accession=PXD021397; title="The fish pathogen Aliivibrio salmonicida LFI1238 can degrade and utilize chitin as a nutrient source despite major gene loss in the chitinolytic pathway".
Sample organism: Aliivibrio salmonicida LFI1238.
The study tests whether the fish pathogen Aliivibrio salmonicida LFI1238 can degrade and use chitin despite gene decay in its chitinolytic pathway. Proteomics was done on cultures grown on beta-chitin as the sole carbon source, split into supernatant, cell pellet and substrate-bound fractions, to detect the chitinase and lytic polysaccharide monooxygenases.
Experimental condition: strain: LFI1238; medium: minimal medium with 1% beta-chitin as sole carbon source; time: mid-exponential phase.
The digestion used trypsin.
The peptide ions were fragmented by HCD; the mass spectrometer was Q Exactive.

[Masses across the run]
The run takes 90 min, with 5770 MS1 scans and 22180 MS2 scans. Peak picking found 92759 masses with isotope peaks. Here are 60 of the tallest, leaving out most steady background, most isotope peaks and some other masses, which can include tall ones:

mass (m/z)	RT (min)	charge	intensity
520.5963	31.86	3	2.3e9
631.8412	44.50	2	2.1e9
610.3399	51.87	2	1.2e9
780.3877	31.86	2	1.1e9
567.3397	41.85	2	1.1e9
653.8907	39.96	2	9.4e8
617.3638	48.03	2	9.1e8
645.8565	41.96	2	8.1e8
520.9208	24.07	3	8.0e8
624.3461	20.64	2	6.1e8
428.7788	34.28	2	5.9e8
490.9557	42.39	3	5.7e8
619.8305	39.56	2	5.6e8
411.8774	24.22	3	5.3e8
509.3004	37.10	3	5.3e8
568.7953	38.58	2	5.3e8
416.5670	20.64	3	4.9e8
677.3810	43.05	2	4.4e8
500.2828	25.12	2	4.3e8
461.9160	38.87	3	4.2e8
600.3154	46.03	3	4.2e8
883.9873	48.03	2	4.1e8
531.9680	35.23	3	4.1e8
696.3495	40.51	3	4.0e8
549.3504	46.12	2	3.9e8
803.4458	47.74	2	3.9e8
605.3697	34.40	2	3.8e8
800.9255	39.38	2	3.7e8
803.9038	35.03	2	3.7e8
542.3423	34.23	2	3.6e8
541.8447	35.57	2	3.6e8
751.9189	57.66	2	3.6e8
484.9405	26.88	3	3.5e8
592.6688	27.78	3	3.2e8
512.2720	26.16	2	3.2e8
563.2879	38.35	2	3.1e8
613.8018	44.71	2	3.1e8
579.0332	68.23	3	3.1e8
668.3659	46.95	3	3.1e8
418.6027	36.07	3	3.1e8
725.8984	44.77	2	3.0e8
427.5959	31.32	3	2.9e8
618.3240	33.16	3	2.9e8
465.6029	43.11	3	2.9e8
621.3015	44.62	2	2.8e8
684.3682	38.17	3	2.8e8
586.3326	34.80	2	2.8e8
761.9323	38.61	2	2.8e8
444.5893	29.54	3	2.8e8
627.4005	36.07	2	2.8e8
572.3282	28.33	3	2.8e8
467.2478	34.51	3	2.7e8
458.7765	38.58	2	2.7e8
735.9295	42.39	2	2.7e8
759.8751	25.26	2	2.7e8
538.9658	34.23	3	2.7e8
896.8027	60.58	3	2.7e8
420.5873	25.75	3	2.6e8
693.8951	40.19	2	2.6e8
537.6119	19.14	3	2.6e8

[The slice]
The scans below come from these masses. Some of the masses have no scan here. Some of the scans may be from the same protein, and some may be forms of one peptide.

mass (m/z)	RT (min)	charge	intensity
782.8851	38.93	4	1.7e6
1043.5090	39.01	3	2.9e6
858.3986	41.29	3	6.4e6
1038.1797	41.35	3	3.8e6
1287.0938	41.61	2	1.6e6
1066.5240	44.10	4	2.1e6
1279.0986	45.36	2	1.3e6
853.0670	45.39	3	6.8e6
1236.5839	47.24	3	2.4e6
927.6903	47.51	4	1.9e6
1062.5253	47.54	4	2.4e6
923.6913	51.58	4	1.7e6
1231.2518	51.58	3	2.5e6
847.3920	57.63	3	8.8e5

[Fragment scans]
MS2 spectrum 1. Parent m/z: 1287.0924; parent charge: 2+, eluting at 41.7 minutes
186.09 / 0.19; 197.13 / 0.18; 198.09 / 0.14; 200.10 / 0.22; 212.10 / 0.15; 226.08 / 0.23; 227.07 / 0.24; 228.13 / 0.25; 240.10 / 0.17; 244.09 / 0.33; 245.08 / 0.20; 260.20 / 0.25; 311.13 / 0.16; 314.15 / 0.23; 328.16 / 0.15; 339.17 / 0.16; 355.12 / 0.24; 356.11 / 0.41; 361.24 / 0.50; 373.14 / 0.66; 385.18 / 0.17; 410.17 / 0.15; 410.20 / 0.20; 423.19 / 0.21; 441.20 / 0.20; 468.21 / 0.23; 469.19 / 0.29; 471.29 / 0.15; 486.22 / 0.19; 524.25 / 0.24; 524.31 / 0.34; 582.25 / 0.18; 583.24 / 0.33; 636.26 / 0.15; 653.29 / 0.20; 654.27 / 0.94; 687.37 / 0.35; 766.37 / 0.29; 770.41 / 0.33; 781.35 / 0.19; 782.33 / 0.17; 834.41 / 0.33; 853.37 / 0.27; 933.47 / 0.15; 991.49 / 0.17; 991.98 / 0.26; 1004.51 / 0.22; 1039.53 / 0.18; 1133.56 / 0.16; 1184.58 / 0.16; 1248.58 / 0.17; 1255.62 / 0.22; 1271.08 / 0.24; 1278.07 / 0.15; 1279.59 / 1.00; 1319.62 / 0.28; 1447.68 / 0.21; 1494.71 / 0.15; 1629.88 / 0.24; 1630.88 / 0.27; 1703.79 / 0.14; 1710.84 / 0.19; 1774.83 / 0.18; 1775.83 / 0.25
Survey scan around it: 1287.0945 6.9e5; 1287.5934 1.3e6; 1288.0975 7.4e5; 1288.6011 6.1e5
Assigned peaks:
260.20 y2
361.24 y3
524.31 y4
687.37 y5
834.41 y6
933.47 y7
1004.51 y8
1133.56 y9
1248.58 y10
1319.62 y11
1447.68 y12
1703.79 y14
1774.83 y15
244.09 b2
373.14 b3
486.22 b4
770.41 y6-CH4SO
1184.58 y10-CH4SO
1255.62 y11-CH4SO
1710.84 y15-CH4SO
226.08 b2-H2O
227.07 b2-NH3
355.12 b3-H2O
356.11 b3-NH3
468.21 b4-H2O
469.19 b4-NH3
582.25 b5-H2O
583.24 b5-NH3
653.29 b6-H2O
654.27 b6-NH3
781.35 b7-H2O
782.33 b7-NH3
853.37 b8-NH3
186.09 int NA
200.10 int AQ
228.13 int LN
245.08 int DE
314.15 int NAQ
328.16 int QAQ
385.18 int QQQ
410.17 int VM[Oxidation]Y
1775.83 y15 M+1
Assignment: QDELNAQAQQQADEAVM[Oxidation]YYTLK
Confidence: 99%
Not ruled out: none close

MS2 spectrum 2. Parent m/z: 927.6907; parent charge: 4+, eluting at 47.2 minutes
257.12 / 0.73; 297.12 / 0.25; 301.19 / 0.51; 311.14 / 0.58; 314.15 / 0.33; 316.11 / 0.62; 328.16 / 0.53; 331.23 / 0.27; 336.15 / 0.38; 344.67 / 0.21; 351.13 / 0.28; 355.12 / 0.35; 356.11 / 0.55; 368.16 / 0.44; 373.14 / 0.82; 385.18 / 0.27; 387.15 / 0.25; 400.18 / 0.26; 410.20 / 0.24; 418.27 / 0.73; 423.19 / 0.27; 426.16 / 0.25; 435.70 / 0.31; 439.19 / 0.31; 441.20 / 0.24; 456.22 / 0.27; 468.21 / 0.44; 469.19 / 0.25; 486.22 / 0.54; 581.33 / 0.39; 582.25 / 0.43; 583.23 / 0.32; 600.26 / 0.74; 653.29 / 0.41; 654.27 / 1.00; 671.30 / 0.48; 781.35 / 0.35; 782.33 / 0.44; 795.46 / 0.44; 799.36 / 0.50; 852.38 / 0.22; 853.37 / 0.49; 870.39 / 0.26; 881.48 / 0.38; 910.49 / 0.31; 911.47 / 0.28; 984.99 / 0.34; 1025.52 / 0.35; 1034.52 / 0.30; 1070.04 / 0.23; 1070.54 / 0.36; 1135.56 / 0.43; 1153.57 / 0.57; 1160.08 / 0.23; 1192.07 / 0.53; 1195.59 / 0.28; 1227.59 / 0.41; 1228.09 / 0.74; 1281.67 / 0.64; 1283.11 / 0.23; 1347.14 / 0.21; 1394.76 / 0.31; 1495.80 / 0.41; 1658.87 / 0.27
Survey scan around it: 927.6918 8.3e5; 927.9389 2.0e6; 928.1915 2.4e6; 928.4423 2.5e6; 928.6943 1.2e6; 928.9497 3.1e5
Relative to scan 1, this peptide measures about 1134.56 Da heavier. The peaks in common include that scan's b3 and b4. Moved by the same mass: that scan's y2 to 1394.76 (y12 here), y3 to 1495.80 (y13 here), y4 to 1658.87 (y14 here).
Assigned peaks:
331.23 y3
418.27 y4
581.33 y5
795.46 y7
910.49 y8
1025.52 y9
1153.57 y10
1281.67 y11
1394.76 y12
1495.80 y13
1658.87 y14
911.47 y15(2+)
984.99 y16(2+)
1034.52 y17(2+)
1070.04 y18(2+)
1192.07 y20(2+)
1227.59 y21(2+)
373.14 b3
486.22 b4
600.26 b5
671.30 b6
799.36 b7
870.39 b8
1135.56 y10-H2O
1160.08 y20-CH4SO(2+)
1195.59 y21-CH4SO(2+)
1283.11 y22-NH3(2+)
1347.14 y23-NH3(2+)
355.12 b3-H2O
356.11 b3-NH3
468.21 b4-H2O
469.19 b4-NH3
582.25 b5-H2O
583.23 b5-NH3
653.29 b6-H2O
654.27 b6-NH3
781.35 b7-H2O
782.33 b7-NH3
852.38 b8-H2O
853.37 b8-NH3
257.12 int QQ
314.15 int NAQ
316.11 int ADE
328.16 int QAQ
385.18 int QQQ
387.15 int ADEA
456.22 int QAQQ
1070.54 y18(2+) M+1
1228.09 y21(2+) M+1
Assignment: QDELNAQAQQQADEAVM[Oxidation]YYTLKQDDTLYSIAK
Confidence: 99%
Not ruled out: none close

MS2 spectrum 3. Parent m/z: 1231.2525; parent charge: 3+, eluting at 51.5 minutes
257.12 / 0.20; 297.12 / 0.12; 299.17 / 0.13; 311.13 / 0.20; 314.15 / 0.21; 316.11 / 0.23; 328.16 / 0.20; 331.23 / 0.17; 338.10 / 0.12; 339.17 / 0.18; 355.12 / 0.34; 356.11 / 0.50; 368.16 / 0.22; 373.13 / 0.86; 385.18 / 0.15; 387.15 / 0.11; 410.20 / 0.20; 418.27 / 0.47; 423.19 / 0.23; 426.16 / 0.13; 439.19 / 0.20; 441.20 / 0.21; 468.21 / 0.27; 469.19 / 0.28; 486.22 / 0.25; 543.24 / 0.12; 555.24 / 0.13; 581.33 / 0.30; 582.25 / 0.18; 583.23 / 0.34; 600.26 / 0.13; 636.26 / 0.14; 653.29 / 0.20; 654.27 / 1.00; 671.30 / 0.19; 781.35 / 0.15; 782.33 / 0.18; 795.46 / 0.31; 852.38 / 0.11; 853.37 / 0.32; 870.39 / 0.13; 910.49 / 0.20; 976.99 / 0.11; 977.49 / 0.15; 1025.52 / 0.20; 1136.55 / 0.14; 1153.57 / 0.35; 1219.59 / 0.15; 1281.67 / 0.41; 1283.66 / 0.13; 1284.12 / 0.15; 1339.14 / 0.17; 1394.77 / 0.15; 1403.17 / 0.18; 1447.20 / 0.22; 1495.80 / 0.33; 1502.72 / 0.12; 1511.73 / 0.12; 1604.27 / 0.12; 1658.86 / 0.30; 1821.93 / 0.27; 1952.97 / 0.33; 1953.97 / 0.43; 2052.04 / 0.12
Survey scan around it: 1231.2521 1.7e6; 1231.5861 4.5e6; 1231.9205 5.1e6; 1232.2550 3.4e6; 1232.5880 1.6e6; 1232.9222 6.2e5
Compared with scan 2, this peptide measures about 16.00 Da lighter. Shared peaks include scan 2's y5, y7, y8, y9, y10, y11, y13 and y14. Shifted by that mass, divided by the ion's charge: that scan's y16(2+) to 976.99, y21(2+) to 1219.59.
Assigned peaks:
331.23 y3
418.27 y4
581.33 y5
795.46 y7
910.49 y8
1025.52 y9
1153.57 y10
1281.67 y11
1495.80 y13
1658.86 y14
1821.93 y15
1952.97 y16
976.99 y16(2+)
2052.04 y17
1219.59 y21(2+)
1447.20 y25(2+)
373.13 b3
486.22 b4
600.26 b5
671.30 b6
870.39 b8
1136.55 y10-NH3
1339.14 y23-NH3(2+)
1403.17 y24-NH3(2+)
1502.72 y26-NH3(2+)
355.12 b3-H2O
356.11 b3-NH3
468.21 b4-H2O
469.19 b4-NH3
582.25 b5-H2O
583.23 b5-NH3
653.29 b6-H2O
654.27 b6-NH3
781.35 b7-H2O
782.33 b7-NH3
852.38 b8-H2O
853.37 b8-NH3
257.12 int QQ
299.17 int LNA
314.15 int NAQ
316.11 int ADE
328.16 int QAQ
385.18 int QQQ
387.15 int ADEA
977.49 y16(2+) M+1
1953.97 y16 M+1
Assignment: QDELNAQAQQQADEAVMYYTLKQDDTLYSIAK
Confidence: 99%
Not ruled out: none close

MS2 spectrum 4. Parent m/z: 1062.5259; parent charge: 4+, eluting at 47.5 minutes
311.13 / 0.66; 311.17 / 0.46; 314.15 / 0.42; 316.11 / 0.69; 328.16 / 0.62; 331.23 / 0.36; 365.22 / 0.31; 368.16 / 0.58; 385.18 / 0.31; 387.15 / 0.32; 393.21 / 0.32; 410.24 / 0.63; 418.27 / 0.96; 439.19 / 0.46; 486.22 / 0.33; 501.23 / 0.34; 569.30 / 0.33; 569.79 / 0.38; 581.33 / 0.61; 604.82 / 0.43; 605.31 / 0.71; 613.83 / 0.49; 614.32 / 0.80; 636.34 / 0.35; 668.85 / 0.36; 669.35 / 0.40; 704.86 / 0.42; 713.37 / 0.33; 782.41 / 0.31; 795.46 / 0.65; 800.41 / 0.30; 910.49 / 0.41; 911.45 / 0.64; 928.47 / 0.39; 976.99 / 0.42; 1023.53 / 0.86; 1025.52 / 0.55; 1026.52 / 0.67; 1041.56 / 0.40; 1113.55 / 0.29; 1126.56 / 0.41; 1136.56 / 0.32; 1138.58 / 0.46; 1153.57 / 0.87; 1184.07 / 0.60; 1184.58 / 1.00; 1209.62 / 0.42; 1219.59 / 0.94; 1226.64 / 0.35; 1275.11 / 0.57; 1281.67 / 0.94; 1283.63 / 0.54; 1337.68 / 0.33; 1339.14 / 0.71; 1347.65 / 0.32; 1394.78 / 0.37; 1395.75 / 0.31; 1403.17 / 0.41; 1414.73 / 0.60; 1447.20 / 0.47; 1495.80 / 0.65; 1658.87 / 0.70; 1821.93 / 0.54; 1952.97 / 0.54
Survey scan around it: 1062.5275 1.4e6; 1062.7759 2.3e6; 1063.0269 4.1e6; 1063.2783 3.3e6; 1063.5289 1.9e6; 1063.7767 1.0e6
Relative to scan 3, this peptide measures about 555.34 Da heavier. Shared peaks include scan 3's y11, y13, y14, y15, y16, y16(2+), y21(2+) and y25(2+). Moved by the same mass: that scan's b3 to 928.47 (b8 here), b4 to 1041.56 (b9 here), b6 to 1226.64 (b11 here).
Assigned peaks:
331.23 y3
418.27 y4
581.33 y5
795.46 y7
910.49 y8
1025.52 y9
1153.57 y10
1281.67 y11
1495.80 y13
1658.87 y14
1821.93 y15
1952.97 y16
976.99 y16(2+)
1026.52 y17(2+)
1126.56 y19(2+)
1184.07 y20(2+)
1219.59 y21(2+)
1283.63 y22(2+)
1347.65 y23(2+)
1447.20 y25(2+)
928.47 b8
1041.56 b9
1226.64 b11
613.83 b11(2+)
713.37 b13(2+)
1136.56 y10-NH3
1275.11 y22-NH3(2+)
1339.14 y23-NH3(2+)
1403.17 y24-NH3(2+)
311.17 b3-H2O
410.24 b4-H2O
1138.58 b10-NH3
569.30 b10-H2O(2+)
569.79 b10-NH3(2+)
1209.62 b11-NH3
604.82 b11-H2O(2+)
605.31 b11-NH3(2+)
1337.68 b12-NH3
668.85 b12-H2O(2+)
704.86 b13-NH3(2+)
314.15 int NAQ
316.11 int ADE
328.16 int QAQ
385.18 int QQQ
387.15 int ADEA
486.22 int QDEL
501.23 int KQDE
669.35 b12-H2O(2+) M+1
1184.58 y20(2+) M+1
Assignment: QLSVKQDELNAQAQQQADEAVMYYTLKQDDTLYSIAK
Confidence: 99%
Not ruled out: none close

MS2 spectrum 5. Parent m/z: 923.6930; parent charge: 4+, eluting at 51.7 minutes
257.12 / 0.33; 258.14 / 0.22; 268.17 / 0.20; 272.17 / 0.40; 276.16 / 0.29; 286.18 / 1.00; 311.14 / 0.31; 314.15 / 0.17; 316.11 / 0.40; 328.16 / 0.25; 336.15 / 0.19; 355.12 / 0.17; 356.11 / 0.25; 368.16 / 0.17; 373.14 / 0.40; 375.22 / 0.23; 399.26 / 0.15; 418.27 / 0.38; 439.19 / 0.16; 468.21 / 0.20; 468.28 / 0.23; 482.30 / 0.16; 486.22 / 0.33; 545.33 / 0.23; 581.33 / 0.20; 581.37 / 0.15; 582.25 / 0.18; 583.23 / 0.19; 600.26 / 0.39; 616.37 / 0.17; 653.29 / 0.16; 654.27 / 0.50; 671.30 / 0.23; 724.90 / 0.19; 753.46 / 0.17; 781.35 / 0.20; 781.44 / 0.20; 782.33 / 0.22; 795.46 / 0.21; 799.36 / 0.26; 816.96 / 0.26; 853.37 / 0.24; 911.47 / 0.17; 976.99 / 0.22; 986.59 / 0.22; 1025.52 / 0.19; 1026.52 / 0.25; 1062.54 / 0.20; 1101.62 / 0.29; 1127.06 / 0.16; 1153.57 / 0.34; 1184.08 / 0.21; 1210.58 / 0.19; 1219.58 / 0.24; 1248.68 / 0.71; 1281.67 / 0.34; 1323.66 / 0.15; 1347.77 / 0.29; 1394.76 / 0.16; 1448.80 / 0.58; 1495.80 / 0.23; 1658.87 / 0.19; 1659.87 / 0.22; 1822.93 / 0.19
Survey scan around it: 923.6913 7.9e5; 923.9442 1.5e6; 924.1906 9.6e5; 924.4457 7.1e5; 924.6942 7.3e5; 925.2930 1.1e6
The same neutral mass as scan 3, in a different charge state and at about the same time. Recurring here: scan 3's y5, y7, y9, y10, y11, y13, y14 and y16(2+).
Assigned peaks:
418.27 y4
581.33 y5
795.46 y7
1025.52 y9
1153.57 y10
1281.67 y11
1394.76 y12
1495.80 y13
1658.87 y14
911.47 y15(2+)
976.99 y16(2+)
1026.52 y17(2+)
1184.08 y20(2+)
373.14 b3
486.22 b4
600.26 b5
671.30 b6
799.36 b7
1210.58 y21-H2O(2+)
355.12 b3-H2O
356.11 b3-NH3
468.21 b4-H2O
582.25 b5-H2O
583.23 b5-NH3
653.29 b6-H2O
654.27 b6-NH3
781.35 b7-H2O
782.33 b7-NH3
853.37 b8-NH3
257.12 int QQ
314.15 int NAQ
316.11 int ADE
328.16 int QAQ
1659.87 y14 M+1
Assignment: QDELNAQAQQQADEAVMYYTLKQDDTLYSIAK
Confidence: 99%
Not ruled out: none close
Probable second peptide in the scan: TLAITVFDKELAGLVEK, 2+, precursor 924.03. Ions: y2 276.16, b3 286.18, y3 375.22, b4 399.26, y5 545.33, y6 616.37, y9 986.59, y10 1101.62, y11 1248.68, y13 1448.80

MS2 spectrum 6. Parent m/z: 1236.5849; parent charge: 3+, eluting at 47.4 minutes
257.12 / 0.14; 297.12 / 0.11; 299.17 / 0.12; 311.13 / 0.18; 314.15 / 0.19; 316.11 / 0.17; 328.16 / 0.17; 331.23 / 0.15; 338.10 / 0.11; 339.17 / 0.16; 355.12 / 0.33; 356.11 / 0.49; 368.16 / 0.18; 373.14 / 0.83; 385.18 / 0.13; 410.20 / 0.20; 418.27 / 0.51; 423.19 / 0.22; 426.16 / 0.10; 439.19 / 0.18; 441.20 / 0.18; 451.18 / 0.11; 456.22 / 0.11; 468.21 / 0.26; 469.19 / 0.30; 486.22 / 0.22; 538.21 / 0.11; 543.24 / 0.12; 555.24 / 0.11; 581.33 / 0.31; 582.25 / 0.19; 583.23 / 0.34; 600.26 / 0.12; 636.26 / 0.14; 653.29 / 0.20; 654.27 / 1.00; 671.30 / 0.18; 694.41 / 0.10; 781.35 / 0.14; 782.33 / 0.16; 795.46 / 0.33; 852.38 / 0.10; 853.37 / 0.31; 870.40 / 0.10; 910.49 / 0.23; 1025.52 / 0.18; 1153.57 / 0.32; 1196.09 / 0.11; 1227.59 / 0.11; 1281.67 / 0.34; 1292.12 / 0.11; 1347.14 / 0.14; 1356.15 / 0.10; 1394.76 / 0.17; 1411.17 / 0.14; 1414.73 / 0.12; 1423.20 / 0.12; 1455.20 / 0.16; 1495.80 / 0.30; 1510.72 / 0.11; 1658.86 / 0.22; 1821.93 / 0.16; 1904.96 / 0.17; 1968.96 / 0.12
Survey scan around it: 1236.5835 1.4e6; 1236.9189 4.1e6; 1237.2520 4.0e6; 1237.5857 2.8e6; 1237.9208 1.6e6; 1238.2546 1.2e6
Same neutral mass as scan 2, in a different charge state and at about the same time. Recurring here: scan 2's y8, y9, y10, y11, y12, y13, y14 and y21(2+).
Assigned peaks:
331.23 y3
418.27 y4
581.33 y5
694.41 y6
795.46 y7
910.49 y8
1025.52 y9
1153.57 y10
1281.67 y11
1394.76 y12
1495.80 y13
1658.86 y14
1821.93 y15
1968.96 y16
1227.59 y21(2+)
1455.20 y25(2+)
373.14 b3
486.22 b4
600.26 b5
671.30 b6
870.40 b8
1904.96 y16-CH4SO
1347.14 y23-NH3(2+)
1411.17 y24-NH3(2+)
1423.20 y25-CH4SO(2+)
1510.72 y26-NH3(2+)
355.12 b3-H2O
356.11 b3-NH3
468.21 b4-H2O
469.19 b4-NH3
582.25 b5-H2O
583.23 b5-NH3
653.29 b6-H2O
654.27 b6-NH3
781.35 b7-H2O
782.33 b7-NH3
852.38 b8-H2O
853.37 b8-NH3
257.12 int QQ
299.17 int LNA
314.15 int NAQ
316.11 int ADE
328.16 int QAQ
385.18 int QQQ
456.22 int QAQQ
Assignment: QDELNAQAQQQADEAVM[Oxidation]YYTLKQDDTLYSIAK
Confidence: 99%
Not ruled out: none close

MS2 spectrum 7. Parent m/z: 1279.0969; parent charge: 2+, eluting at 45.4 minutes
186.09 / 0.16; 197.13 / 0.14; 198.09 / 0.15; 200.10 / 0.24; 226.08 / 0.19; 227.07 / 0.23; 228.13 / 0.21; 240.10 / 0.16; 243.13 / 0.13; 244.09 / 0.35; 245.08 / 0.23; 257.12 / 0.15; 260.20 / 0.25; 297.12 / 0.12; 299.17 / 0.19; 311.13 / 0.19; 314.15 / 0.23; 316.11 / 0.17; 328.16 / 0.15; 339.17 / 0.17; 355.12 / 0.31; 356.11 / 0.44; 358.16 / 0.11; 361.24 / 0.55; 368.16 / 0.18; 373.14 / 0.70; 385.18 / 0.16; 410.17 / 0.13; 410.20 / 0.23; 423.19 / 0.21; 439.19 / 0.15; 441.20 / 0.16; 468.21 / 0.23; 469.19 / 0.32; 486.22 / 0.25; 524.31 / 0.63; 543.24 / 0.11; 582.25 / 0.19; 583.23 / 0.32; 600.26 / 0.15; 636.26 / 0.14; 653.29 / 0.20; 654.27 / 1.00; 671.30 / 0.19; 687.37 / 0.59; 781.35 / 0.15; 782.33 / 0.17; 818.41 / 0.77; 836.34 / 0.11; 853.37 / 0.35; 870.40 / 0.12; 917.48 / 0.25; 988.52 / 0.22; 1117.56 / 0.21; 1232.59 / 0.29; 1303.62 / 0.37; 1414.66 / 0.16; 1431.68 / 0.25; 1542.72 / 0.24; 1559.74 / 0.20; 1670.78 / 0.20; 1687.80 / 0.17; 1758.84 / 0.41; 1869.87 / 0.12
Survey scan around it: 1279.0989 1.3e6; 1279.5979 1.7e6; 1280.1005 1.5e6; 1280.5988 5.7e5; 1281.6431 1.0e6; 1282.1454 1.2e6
Relative to scan 1, this peptide measures about 15.99 Da lighter. Recurring here: that scan's b2, b3, b4, y2, y3, y4 and y5. Shifted by that mass: scan 1's y6 to 818.41, y7 to 917.48, y8 to 988.52, y9 to 1117.56, y10 to 1232.59.
Assigned peaks:
260.20 y2
361.24 y3
524.31 y4
687.37 y5
818.41 y6
917.48 y7
988.52 y8
1117.56 y9
1232.59 y10
1303.62 y11
1431.68 y12
1559.74 y13
1687.80 y14
1758.84 y15
244.09 b2
373.14 b3
486.22 b4
600.26 b5
671.30 b6
870.40 b8
1414.66 y12-NH3
1542.72 y13-NH3
1670.78 y14-NH3
1869.87 y16-NH3
226.08 b2-H2O
227.07 b2-NH3
355.12 b3-H2O
356.11 b3-NH3
468.21 b4-H2O
469.19 b4-NH3
582.25 b5-H2O
583.23 b5-NH3
653.29 b6-H2O
654.27 b6-NH3
781.35 b7-H2O
782.33 b7-NH3
853.37 b8-NH3
186.09 int NA
200.10 int AQ
228.13 int LN
243.13 int EL
245.08 int DE
257.12 int QQ
299.17 int LNA
314.15 int NAQ
316.11 int ADE
328.16 int QAQ
358.16 int DEL
385.18 int QQQ
Assignment: QDELNAQAQQQADEAVMYYTLK
Confidence: 99%
Not ruled out: none close

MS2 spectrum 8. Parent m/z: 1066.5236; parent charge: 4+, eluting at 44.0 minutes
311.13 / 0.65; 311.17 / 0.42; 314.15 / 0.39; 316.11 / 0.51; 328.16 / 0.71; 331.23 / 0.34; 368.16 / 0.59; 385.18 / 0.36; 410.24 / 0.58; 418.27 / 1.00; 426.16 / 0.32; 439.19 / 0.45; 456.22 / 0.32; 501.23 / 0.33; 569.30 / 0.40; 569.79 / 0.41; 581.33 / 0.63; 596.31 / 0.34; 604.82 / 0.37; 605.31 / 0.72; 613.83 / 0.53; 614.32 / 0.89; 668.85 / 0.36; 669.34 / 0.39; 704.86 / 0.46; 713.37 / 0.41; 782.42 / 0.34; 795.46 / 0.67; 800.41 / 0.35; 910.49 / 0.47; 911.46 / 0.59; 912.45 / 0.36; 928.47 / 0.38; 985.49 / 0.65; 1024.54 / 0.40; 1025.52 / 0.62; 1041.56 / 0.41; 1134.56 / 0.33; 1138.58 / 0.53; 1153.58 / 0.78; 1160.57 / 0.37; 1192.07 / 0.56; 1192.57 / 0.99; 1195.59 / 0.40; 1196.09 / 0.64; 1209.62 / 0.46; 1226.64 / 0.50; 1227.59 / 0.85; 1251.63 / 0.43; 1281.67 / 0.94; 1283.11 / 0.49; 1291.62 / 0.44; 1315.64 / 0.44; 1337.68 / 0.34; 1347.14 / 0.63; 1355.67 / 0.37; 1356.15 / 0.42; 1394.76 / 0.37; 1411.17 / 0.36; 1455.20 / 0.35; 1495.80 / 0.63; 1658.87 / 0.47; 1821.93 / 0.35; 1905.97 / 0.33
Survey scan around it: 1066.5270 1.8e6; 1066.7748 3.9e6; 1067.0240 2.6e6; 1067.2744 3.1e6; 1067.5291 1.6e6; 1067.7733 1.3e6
Against scan 4, the neutral mass is about 15.99 Da heavier. The peaks in common include that scan's y7, y8, y9, y10, y11, y13, y14 and y15. Moved by the same mass, divided by the ion's charge: that scan's y19(2+) to 1134.56, y20(2+) to 1192.07, y21(2+) to 1227.59, y22(2+) to 1291.62, y25(2+) to 1455.20.
Assigned peaks:
331.23 y3
418.27 y4
581.33 y5
795.46 y7
910.49 y8
1025.52 y9
1153.58 y10
1281.67 y11
1394.76 y12
1495.80 y13
1658.87 y14
1821.93 y15
911.46 y15(2+)
1134.56 y19(2+)
1192.07 y20(2+)
1227.59 y21(2+)
1291.62 y22(2+)
1455.20 y25(2+)
928.47 b8
1041.56 b9
1226.64 b11
613.83 b11(2+)
713.37 b13(2+)
1195.59 y21-CH4SO(2+)
1283.11 y22-NH3(2+)
1347.14 y23-NH3(2+)
1411.17 y24-NH3(2+)
311.17 b3-H2O
410.24 b4-H2O
1024.54 b9-NH3
1138.58 b10-NH3
569.30 b10-H2O(2+)
569.79 b10-NH3(2+)
1209.62 b11-NH3
604.82 b11-H2O(2+)
605.31 b11-NH3(2+)
1337.68 b12-NH3
668.85 b12-H2O(2+)
669.34 b12-NH3(2+)
704.86 b13-NH3(2+)
314.15 int NAQ
316.11 int ADE
328.16 int QAQ
385.18 int QQQ
456.22 int QAQQ
501.23 int KQDE
1192.57 y20(2+) M+1
1196.09 y21-CH4SO(2+) M+1
Assignment: QLSVKQDELNAQAQQQADEAVM[Oxidation]YYTLKQDDTLYSIAK
Confidence: 99%
Not ruled out: none close

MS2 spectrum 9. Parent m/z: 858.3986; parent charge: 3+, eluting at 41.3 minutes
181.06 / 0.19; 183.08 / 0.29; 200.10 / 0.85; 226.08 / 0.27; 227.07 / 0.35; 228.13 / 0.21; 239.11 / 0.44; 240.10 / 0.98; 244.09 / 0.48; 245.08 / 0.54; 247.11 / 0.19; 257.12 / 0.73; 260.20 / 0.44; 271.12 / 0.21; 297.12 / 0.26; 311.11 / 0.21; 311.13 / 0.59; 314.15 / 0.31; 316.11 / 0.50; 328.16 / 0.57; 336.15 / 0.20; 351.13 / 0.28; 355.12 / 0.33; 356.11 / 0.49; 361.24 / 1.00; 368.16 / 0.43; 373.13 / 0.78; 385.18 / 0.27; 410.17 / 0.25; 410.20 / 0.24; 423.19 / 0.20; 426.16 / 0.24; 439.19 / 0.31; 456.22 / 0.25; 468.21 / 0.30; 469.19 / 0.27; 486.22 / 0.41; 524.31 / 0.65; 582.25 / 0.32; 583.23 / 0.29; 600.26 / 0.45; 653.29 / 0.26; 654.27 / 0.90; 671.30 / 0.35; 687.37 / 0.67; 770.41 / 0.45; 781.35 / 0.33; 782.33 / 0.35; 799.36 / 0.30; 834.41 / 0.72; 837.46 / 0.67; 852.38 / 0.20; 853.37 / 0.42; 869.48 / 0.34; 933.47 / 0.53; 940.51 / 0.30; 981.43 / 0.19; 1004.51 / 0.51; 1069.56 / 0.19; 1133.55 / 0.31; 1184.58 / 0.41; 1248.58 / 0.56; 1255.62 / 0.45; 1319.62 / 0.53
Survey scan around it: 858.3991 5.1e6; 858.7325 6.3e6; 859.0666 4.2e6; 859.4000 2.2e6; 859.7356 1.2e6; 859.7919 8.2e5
The same neutral mass as scan 1, in a different charge state and at about the same time. Recurring here: that scan's y4, y5, y6, y7, y8, y9, y10 and y11.
Assigned peaks:
260.20 y2
361.24 y3
524.31 y4
687.37 y5
834.41 y6
933.47 y7
1004.51 y8
1133.55 y9
1248.58 y10
1319.62 y11
244.09 b2
373.13 b3
486.22 b4
600.26 b5
671.30 b6
799.36 b7
770.41 y6-CH4SO
869.48 y7-CH4SO
940.51 y8-CH4SO
1069.56 y9-CH4SO
1184.58 y10-CH4SO
1255.62 y11-CH4SO
226.08 b2-H2O
227.07 b2-NH3
355.12 b3-H2O
356.11 b3-NH3
468.21 b4-H2O
469.19 b4-NH3
582.25 b5-H2O
583.23 b5-NH3
653.29 b6-H2O
654.27 b6-NH3
781.35 b7-H2O
782.33 b7-NH3
853.37 b8-NH3
981.43 b9-NH3
200.10 int AQ
228.13 int LN
245.08 int DE
247.11 int VM[Oxidation]
257.12 int QQ
311.11 int M[Oxidation]Y
314.15 int NAQ
316.11 int ADE
328.16 int QAQ
385.18 int QQQ
410.17 int VM[Oxidation]Y
456.22 int QAQQ
Assignment: QDELNAQAQQQADEAVM[Oxidation]YYTLK
Confidence: 99%
Not ruled out: none close

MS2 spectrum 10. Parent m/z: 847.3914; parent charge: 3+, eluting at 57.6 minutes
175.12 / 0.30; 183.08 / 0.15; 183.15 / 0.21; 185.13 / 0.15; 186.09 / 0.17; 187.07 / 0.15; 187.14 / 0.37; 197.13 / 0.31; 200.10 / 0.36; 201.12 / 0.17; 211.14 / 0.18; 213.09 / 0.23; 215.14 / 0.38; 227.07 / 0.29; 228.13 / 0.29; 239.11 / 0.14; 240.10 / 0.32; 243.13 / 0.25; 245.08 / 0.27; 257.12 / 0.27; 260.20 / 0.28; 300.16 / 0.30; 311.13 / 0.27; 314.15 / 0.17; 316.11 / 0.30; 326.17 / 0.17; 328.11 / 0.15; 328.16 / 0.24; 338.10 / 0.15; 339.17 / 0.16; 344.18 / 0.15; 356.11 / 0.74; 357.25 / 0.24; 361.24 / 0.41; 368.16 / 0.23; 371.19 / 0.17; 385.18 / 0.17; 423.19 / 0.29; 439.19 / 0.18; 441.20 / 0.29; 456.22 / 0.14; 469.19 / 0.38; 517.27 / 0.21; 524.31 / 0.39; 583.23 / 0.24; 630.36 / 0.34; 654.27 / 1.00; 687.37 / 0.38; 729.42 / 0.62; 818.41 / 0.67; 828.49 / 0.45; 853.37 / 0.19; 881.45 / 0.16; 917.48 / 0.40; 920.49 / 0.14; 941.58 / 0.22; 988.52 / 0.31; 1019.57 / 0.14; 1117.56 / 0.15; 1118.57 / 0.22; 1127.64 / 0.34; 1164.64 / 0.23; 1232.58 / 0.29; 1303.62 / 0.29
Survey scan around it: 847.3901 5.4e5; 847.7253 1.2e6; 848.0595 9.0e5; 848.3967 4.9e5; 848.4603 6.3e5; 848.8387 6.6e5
Relative to scan 7, the neutral mass is about 17.03 Da lighter. Shared peaks include that scan's y4, y5, y6, y7, y8, y9, y10 and y11. Shifted by that mass: that scan's b2 to 227.07, b3 to 356.11, b4 to 469.19, b5 to 583.23, b6 to 654.27.
Assigned peaks:
260.20 y2
361.24 y3
524.31 y4
687.37 y5
818.41 y6
917.48 y7
988.52 y8
1117.56 y9
1232.58 y10
1303.62 y11
227.07 b2
356.11 b3
469.19 b4
583.23 b5
654.27 b6
853.37 b8
338.10 b3-H2O
328.11 a3
441.20 a4
300.16 int EAV
314.15 int NAQ
316.11 int ADE
328.16 int QAQ
385.18 int QQQ
456.22 int QAQQ
Assignment: [Gln->pyro-Glu]-QDELNAQAQQQADEAVMYYTLK
Confidence: 99%
Not ruled out: none close

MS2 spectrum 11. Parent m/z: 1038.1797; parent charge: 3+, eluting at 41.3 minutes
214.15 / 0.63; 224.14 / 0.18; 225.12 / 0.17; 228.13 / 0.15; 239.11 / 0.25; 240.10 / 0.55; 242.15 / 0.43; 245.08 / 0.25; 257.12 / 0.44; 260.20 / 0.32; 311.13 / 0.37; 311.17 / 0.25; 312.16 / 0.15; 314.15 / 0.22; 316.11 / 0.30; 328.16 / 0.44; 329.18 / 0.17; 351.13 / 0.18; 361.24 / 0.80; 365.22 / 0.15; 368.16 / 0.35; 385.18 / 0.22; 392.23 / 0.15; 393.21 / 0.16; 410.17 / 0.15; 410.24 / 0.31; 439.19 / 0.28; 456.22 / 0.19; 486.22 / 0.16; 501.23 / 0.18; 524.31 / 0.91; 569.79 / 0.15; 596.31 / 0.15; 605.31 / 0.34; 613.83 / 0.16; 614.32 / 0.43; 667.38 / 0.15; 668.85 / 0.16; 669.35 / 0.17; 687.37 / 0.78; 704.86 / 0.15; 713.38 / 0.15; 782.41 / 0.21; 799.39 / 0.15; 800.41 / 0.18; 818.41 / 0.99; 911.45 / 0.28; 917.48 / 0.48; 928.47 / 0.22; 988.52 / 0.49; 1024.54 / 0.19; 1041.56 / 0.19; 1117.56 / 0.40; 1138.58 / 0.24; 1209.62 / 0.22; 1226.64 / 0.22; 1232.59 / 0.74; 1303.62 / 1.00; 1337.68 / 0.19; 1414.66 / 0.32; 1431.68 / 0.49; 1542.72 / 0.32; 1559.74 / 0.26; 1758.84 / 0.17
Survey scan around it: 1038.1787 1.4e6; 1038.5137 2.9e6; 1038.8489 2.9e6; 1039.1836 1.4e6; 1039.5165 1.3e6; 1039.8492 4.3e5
Compared with scan 7, this peptide measures about 555.34 Da heavier. Recurring here: that scan's y7, y8, y9, y10, y11, y12, y13 and y15. Moved by the same mass: scan 7's b3 to 928.47 (b8 here), b4 to 1041.56 (b9 here), b6 to 1226.64 (b11 here).
Assigned peaks:
260.20 y2
361.24 y3
524.31 y4
687.37 y5
818.41 y6
917.48 y7
988.52 y8
1117.56 y9
1232.59 y10
1303.62 y11
1431.68 y12
1559.74 y13
1758.84 y15
242.15 b2
329.18 b3
928.47 b8
1041.56 b9
1226.64 b11
613.83 b11(2+)
800.41 y6-H2O
1414.66 y12-NH3
1542.72 y13-NH3
224.14 b2-H2O
225.12 b2-NH3
311.17 b3-H2O
312.16 b3-NH3
410.24 b4-H2O
667.38 b6-NH3
782.41 b7-NH3
911.45 b8-NH3
1024.54 b9-NH3
1138.58 b10-NH3
569.79 b10-NH3(2+)
1209.62 b11-NH3
605.31 b11-NH3(2+)
1337.68 b12-NH3
668.85 b12-H2O(2+)
704.86 b13-NH3(2+)
214.15 a2
228.13 int LN
245.08 int DE
257.12 int QQ
314.15 int NAQ
316.11 int ADE
328.16 int QAQ
385.18 int QQQ
456.22 int QAQQ
486.22 int QDEL
501.23 int KQDE
669.35 b12-H2O(2+) M+1
Assignment: QLSVKQDELNAQAQQQADEAVMYYTLK
Confidence: 99%
Not ruled out: none close

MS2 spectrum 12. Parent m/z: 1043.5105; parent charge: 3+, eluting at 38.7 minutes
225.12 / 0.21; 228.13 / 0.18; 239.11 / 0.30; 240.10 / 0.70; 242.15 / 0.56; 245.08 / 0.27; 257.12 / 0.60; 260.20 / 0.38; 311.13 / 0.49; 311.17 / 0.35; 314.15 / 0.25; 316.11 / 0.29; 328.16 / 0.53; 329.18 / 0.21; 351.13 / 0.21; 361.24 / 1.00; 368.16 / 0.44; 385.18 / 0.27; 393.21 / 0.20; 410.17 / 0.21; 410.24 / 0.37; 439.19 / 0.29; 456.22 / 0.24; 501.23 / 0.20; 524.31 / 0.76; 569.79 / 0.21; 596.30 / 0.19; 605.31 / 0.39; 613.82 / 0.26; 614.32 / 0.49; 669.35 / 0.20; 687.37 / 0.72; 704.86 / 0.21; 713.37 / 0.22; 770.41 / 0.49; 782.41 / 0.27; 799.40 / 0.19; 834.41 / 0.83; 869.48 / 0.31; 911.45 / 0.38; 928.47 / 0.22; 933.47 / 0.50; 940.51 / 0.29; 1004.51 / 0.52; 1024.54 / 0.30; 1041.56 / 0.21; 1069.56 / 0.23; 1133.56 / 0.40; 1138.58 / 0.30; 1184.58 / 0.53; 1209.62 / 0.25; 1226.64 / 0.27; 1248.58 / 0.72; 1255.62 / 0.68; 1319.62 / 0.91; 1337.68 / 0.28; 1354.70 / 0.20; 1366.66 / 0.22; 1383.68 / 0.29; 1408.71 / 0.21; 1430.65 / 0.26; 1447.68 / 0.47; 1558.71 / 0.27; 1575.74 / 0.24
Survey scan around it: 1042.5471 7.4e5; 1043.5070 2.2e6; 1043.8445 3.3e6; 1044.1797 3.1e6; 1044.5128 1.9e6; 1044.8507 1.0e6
Compared with scan 11, the neutral mass is about 15.99 Da heavier. Recurring here: scan 11's b8, b9, b11, b11(2+), y2, y3, y4 and y5. Moved by the same mass: scan 11's y6 to 834.41, y7 to 933.47, y8 to 1004.51, y9 to 1133.56, y10 to 1248.58.
Assigned peaks:
260.20 y2
361.24 y3
524.31 y4
687.37 y5
834.41 y6
933.47 y7
1004.51 y8
1133.56 y9
1248.58 y10
1319.62 y11
1447.68 y12
1575.74 y13
242.15 b2
329.18 b3
928.47 b8
1041.56 b9
1226.64 b11
613.82 b11(2+)
1354.70 b12
713.37 b13(2+)
770.41 y6-CH4SO
869.48 y7-CH4SO
940.51 y8-CH4SO
1069.56 y9-CH4SO
1184.58 y10-CH4SO
1255.62 y11-CH4SO
1383.68 y12-CH4SO
1430.65 y12-NH3
1558.71 y13-NH3
225.12 b2-NH3
311.17 b3-H2O
410.24 b4-H2O
911.45 b8-NH3
1024.54 b9-NH3
1138.58 b10-NH3
569.79 b10-NH3(2+)
1209.62 b11-NH3
605.31 b11-NH3(2+)
1337.68 b12-NH3
1408.71 b13-NH3
704.86 b13-NH3(2+)
228.13 int LN
245.08 int DE
257.12 int QQ
314.15 int NAQ
316.11 int ADE
328.16 int QAQ
385.18 int QQQ
410.17 int VM[Oxidation]Y
456.22 int QAQQ
501.23 int KQDE
Assignment: QLSVKQDELNAQAQQQADEAVM[Oxidation]YYTLK
Confidence: 99%
Not ruled out: none close

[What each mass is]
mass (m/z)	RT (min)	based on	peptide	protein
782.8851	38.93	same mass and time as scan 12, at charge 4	QLSVKQDELNAQAQQQADEAVM[Oxidation]YYTLK	Cell wall lytic enzyme (B6EMC4)
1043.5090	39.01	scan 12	QLSVKQDELNAQAQQQADEAVM[Oxidation]YYTLK	Cell wall lytic enzyme (B6EMC4)
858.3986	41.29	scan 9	QDELNAQAQQQADEAVM[Oxidation]YYTLK	Cell wall lytic enzyme (B6EMC4)
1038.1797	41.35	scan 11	QLSVKQDELNAQAQQQADEAVMYYTLK	Cell wall lytic enzyme (B6EMC4)
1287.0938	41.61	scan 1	QDELNAQAQQQADEAVM[Oxidation]YYTLK	Cell wall lytic enzyme (B6EMC4)
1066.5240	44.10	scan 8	QLSVKQDELNAQAQQQADEAVM[Oxidation]YYTLKQDDTLYSIAK	Cell wall lytic enzyme (B6EMC4)
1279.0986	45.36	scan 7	QDELNAQAQQQADEAVMYYTLK	Cell wall lytic enzyme (B6EMC4)
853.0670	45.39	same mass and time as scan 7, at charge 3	QDELNAQAQQQADEAVMYYTLK	Cell wall lytic enzyme (B6EMC4)
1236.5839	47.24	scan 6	QDELNAQAQQQADEAVM[Oxidation]YYTLKQDDTLYSIAK	Cell wall lytic enzyme (B6EMC4)
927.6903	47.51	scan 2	QDELNAQAQQQADEAVM[Oxidation]YYTLKQDDTLYSIAK	Cell wall lytic enzyme (B6EMC4)
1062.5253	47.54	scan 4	QLSVKQDELNAQAQQQADEAVMYYTLKQDDTLYSIAK	Cell wall lytic enzyme (B6EMC4)
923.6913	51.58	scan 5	QDELNAQAQQQADEAVMYYTLKQDDTLYSIAK	Cell wall lytic enzyme (B6EMC4)
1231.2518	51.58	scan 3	QDELNAQAQQQADEAVMYYTLKQDDTLYSIAK	Cell wall lytic enzyme (B6EMC4)
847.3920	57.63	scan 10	[Gln->pyro-Glu]-QDELNAQAQQQADEAVMYYTLK	Cell wall lytic enzyme (B6EMC4)

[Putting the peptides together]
- Scans 1, 2, 3, 4, 5, 6, 7, 8, 9, 10, 11 and 12: 4 peptides of Cell wall lytic enzyme (VSAL_I1622, B6EMC4). These scans cover residues 69-105 of its 136 residues.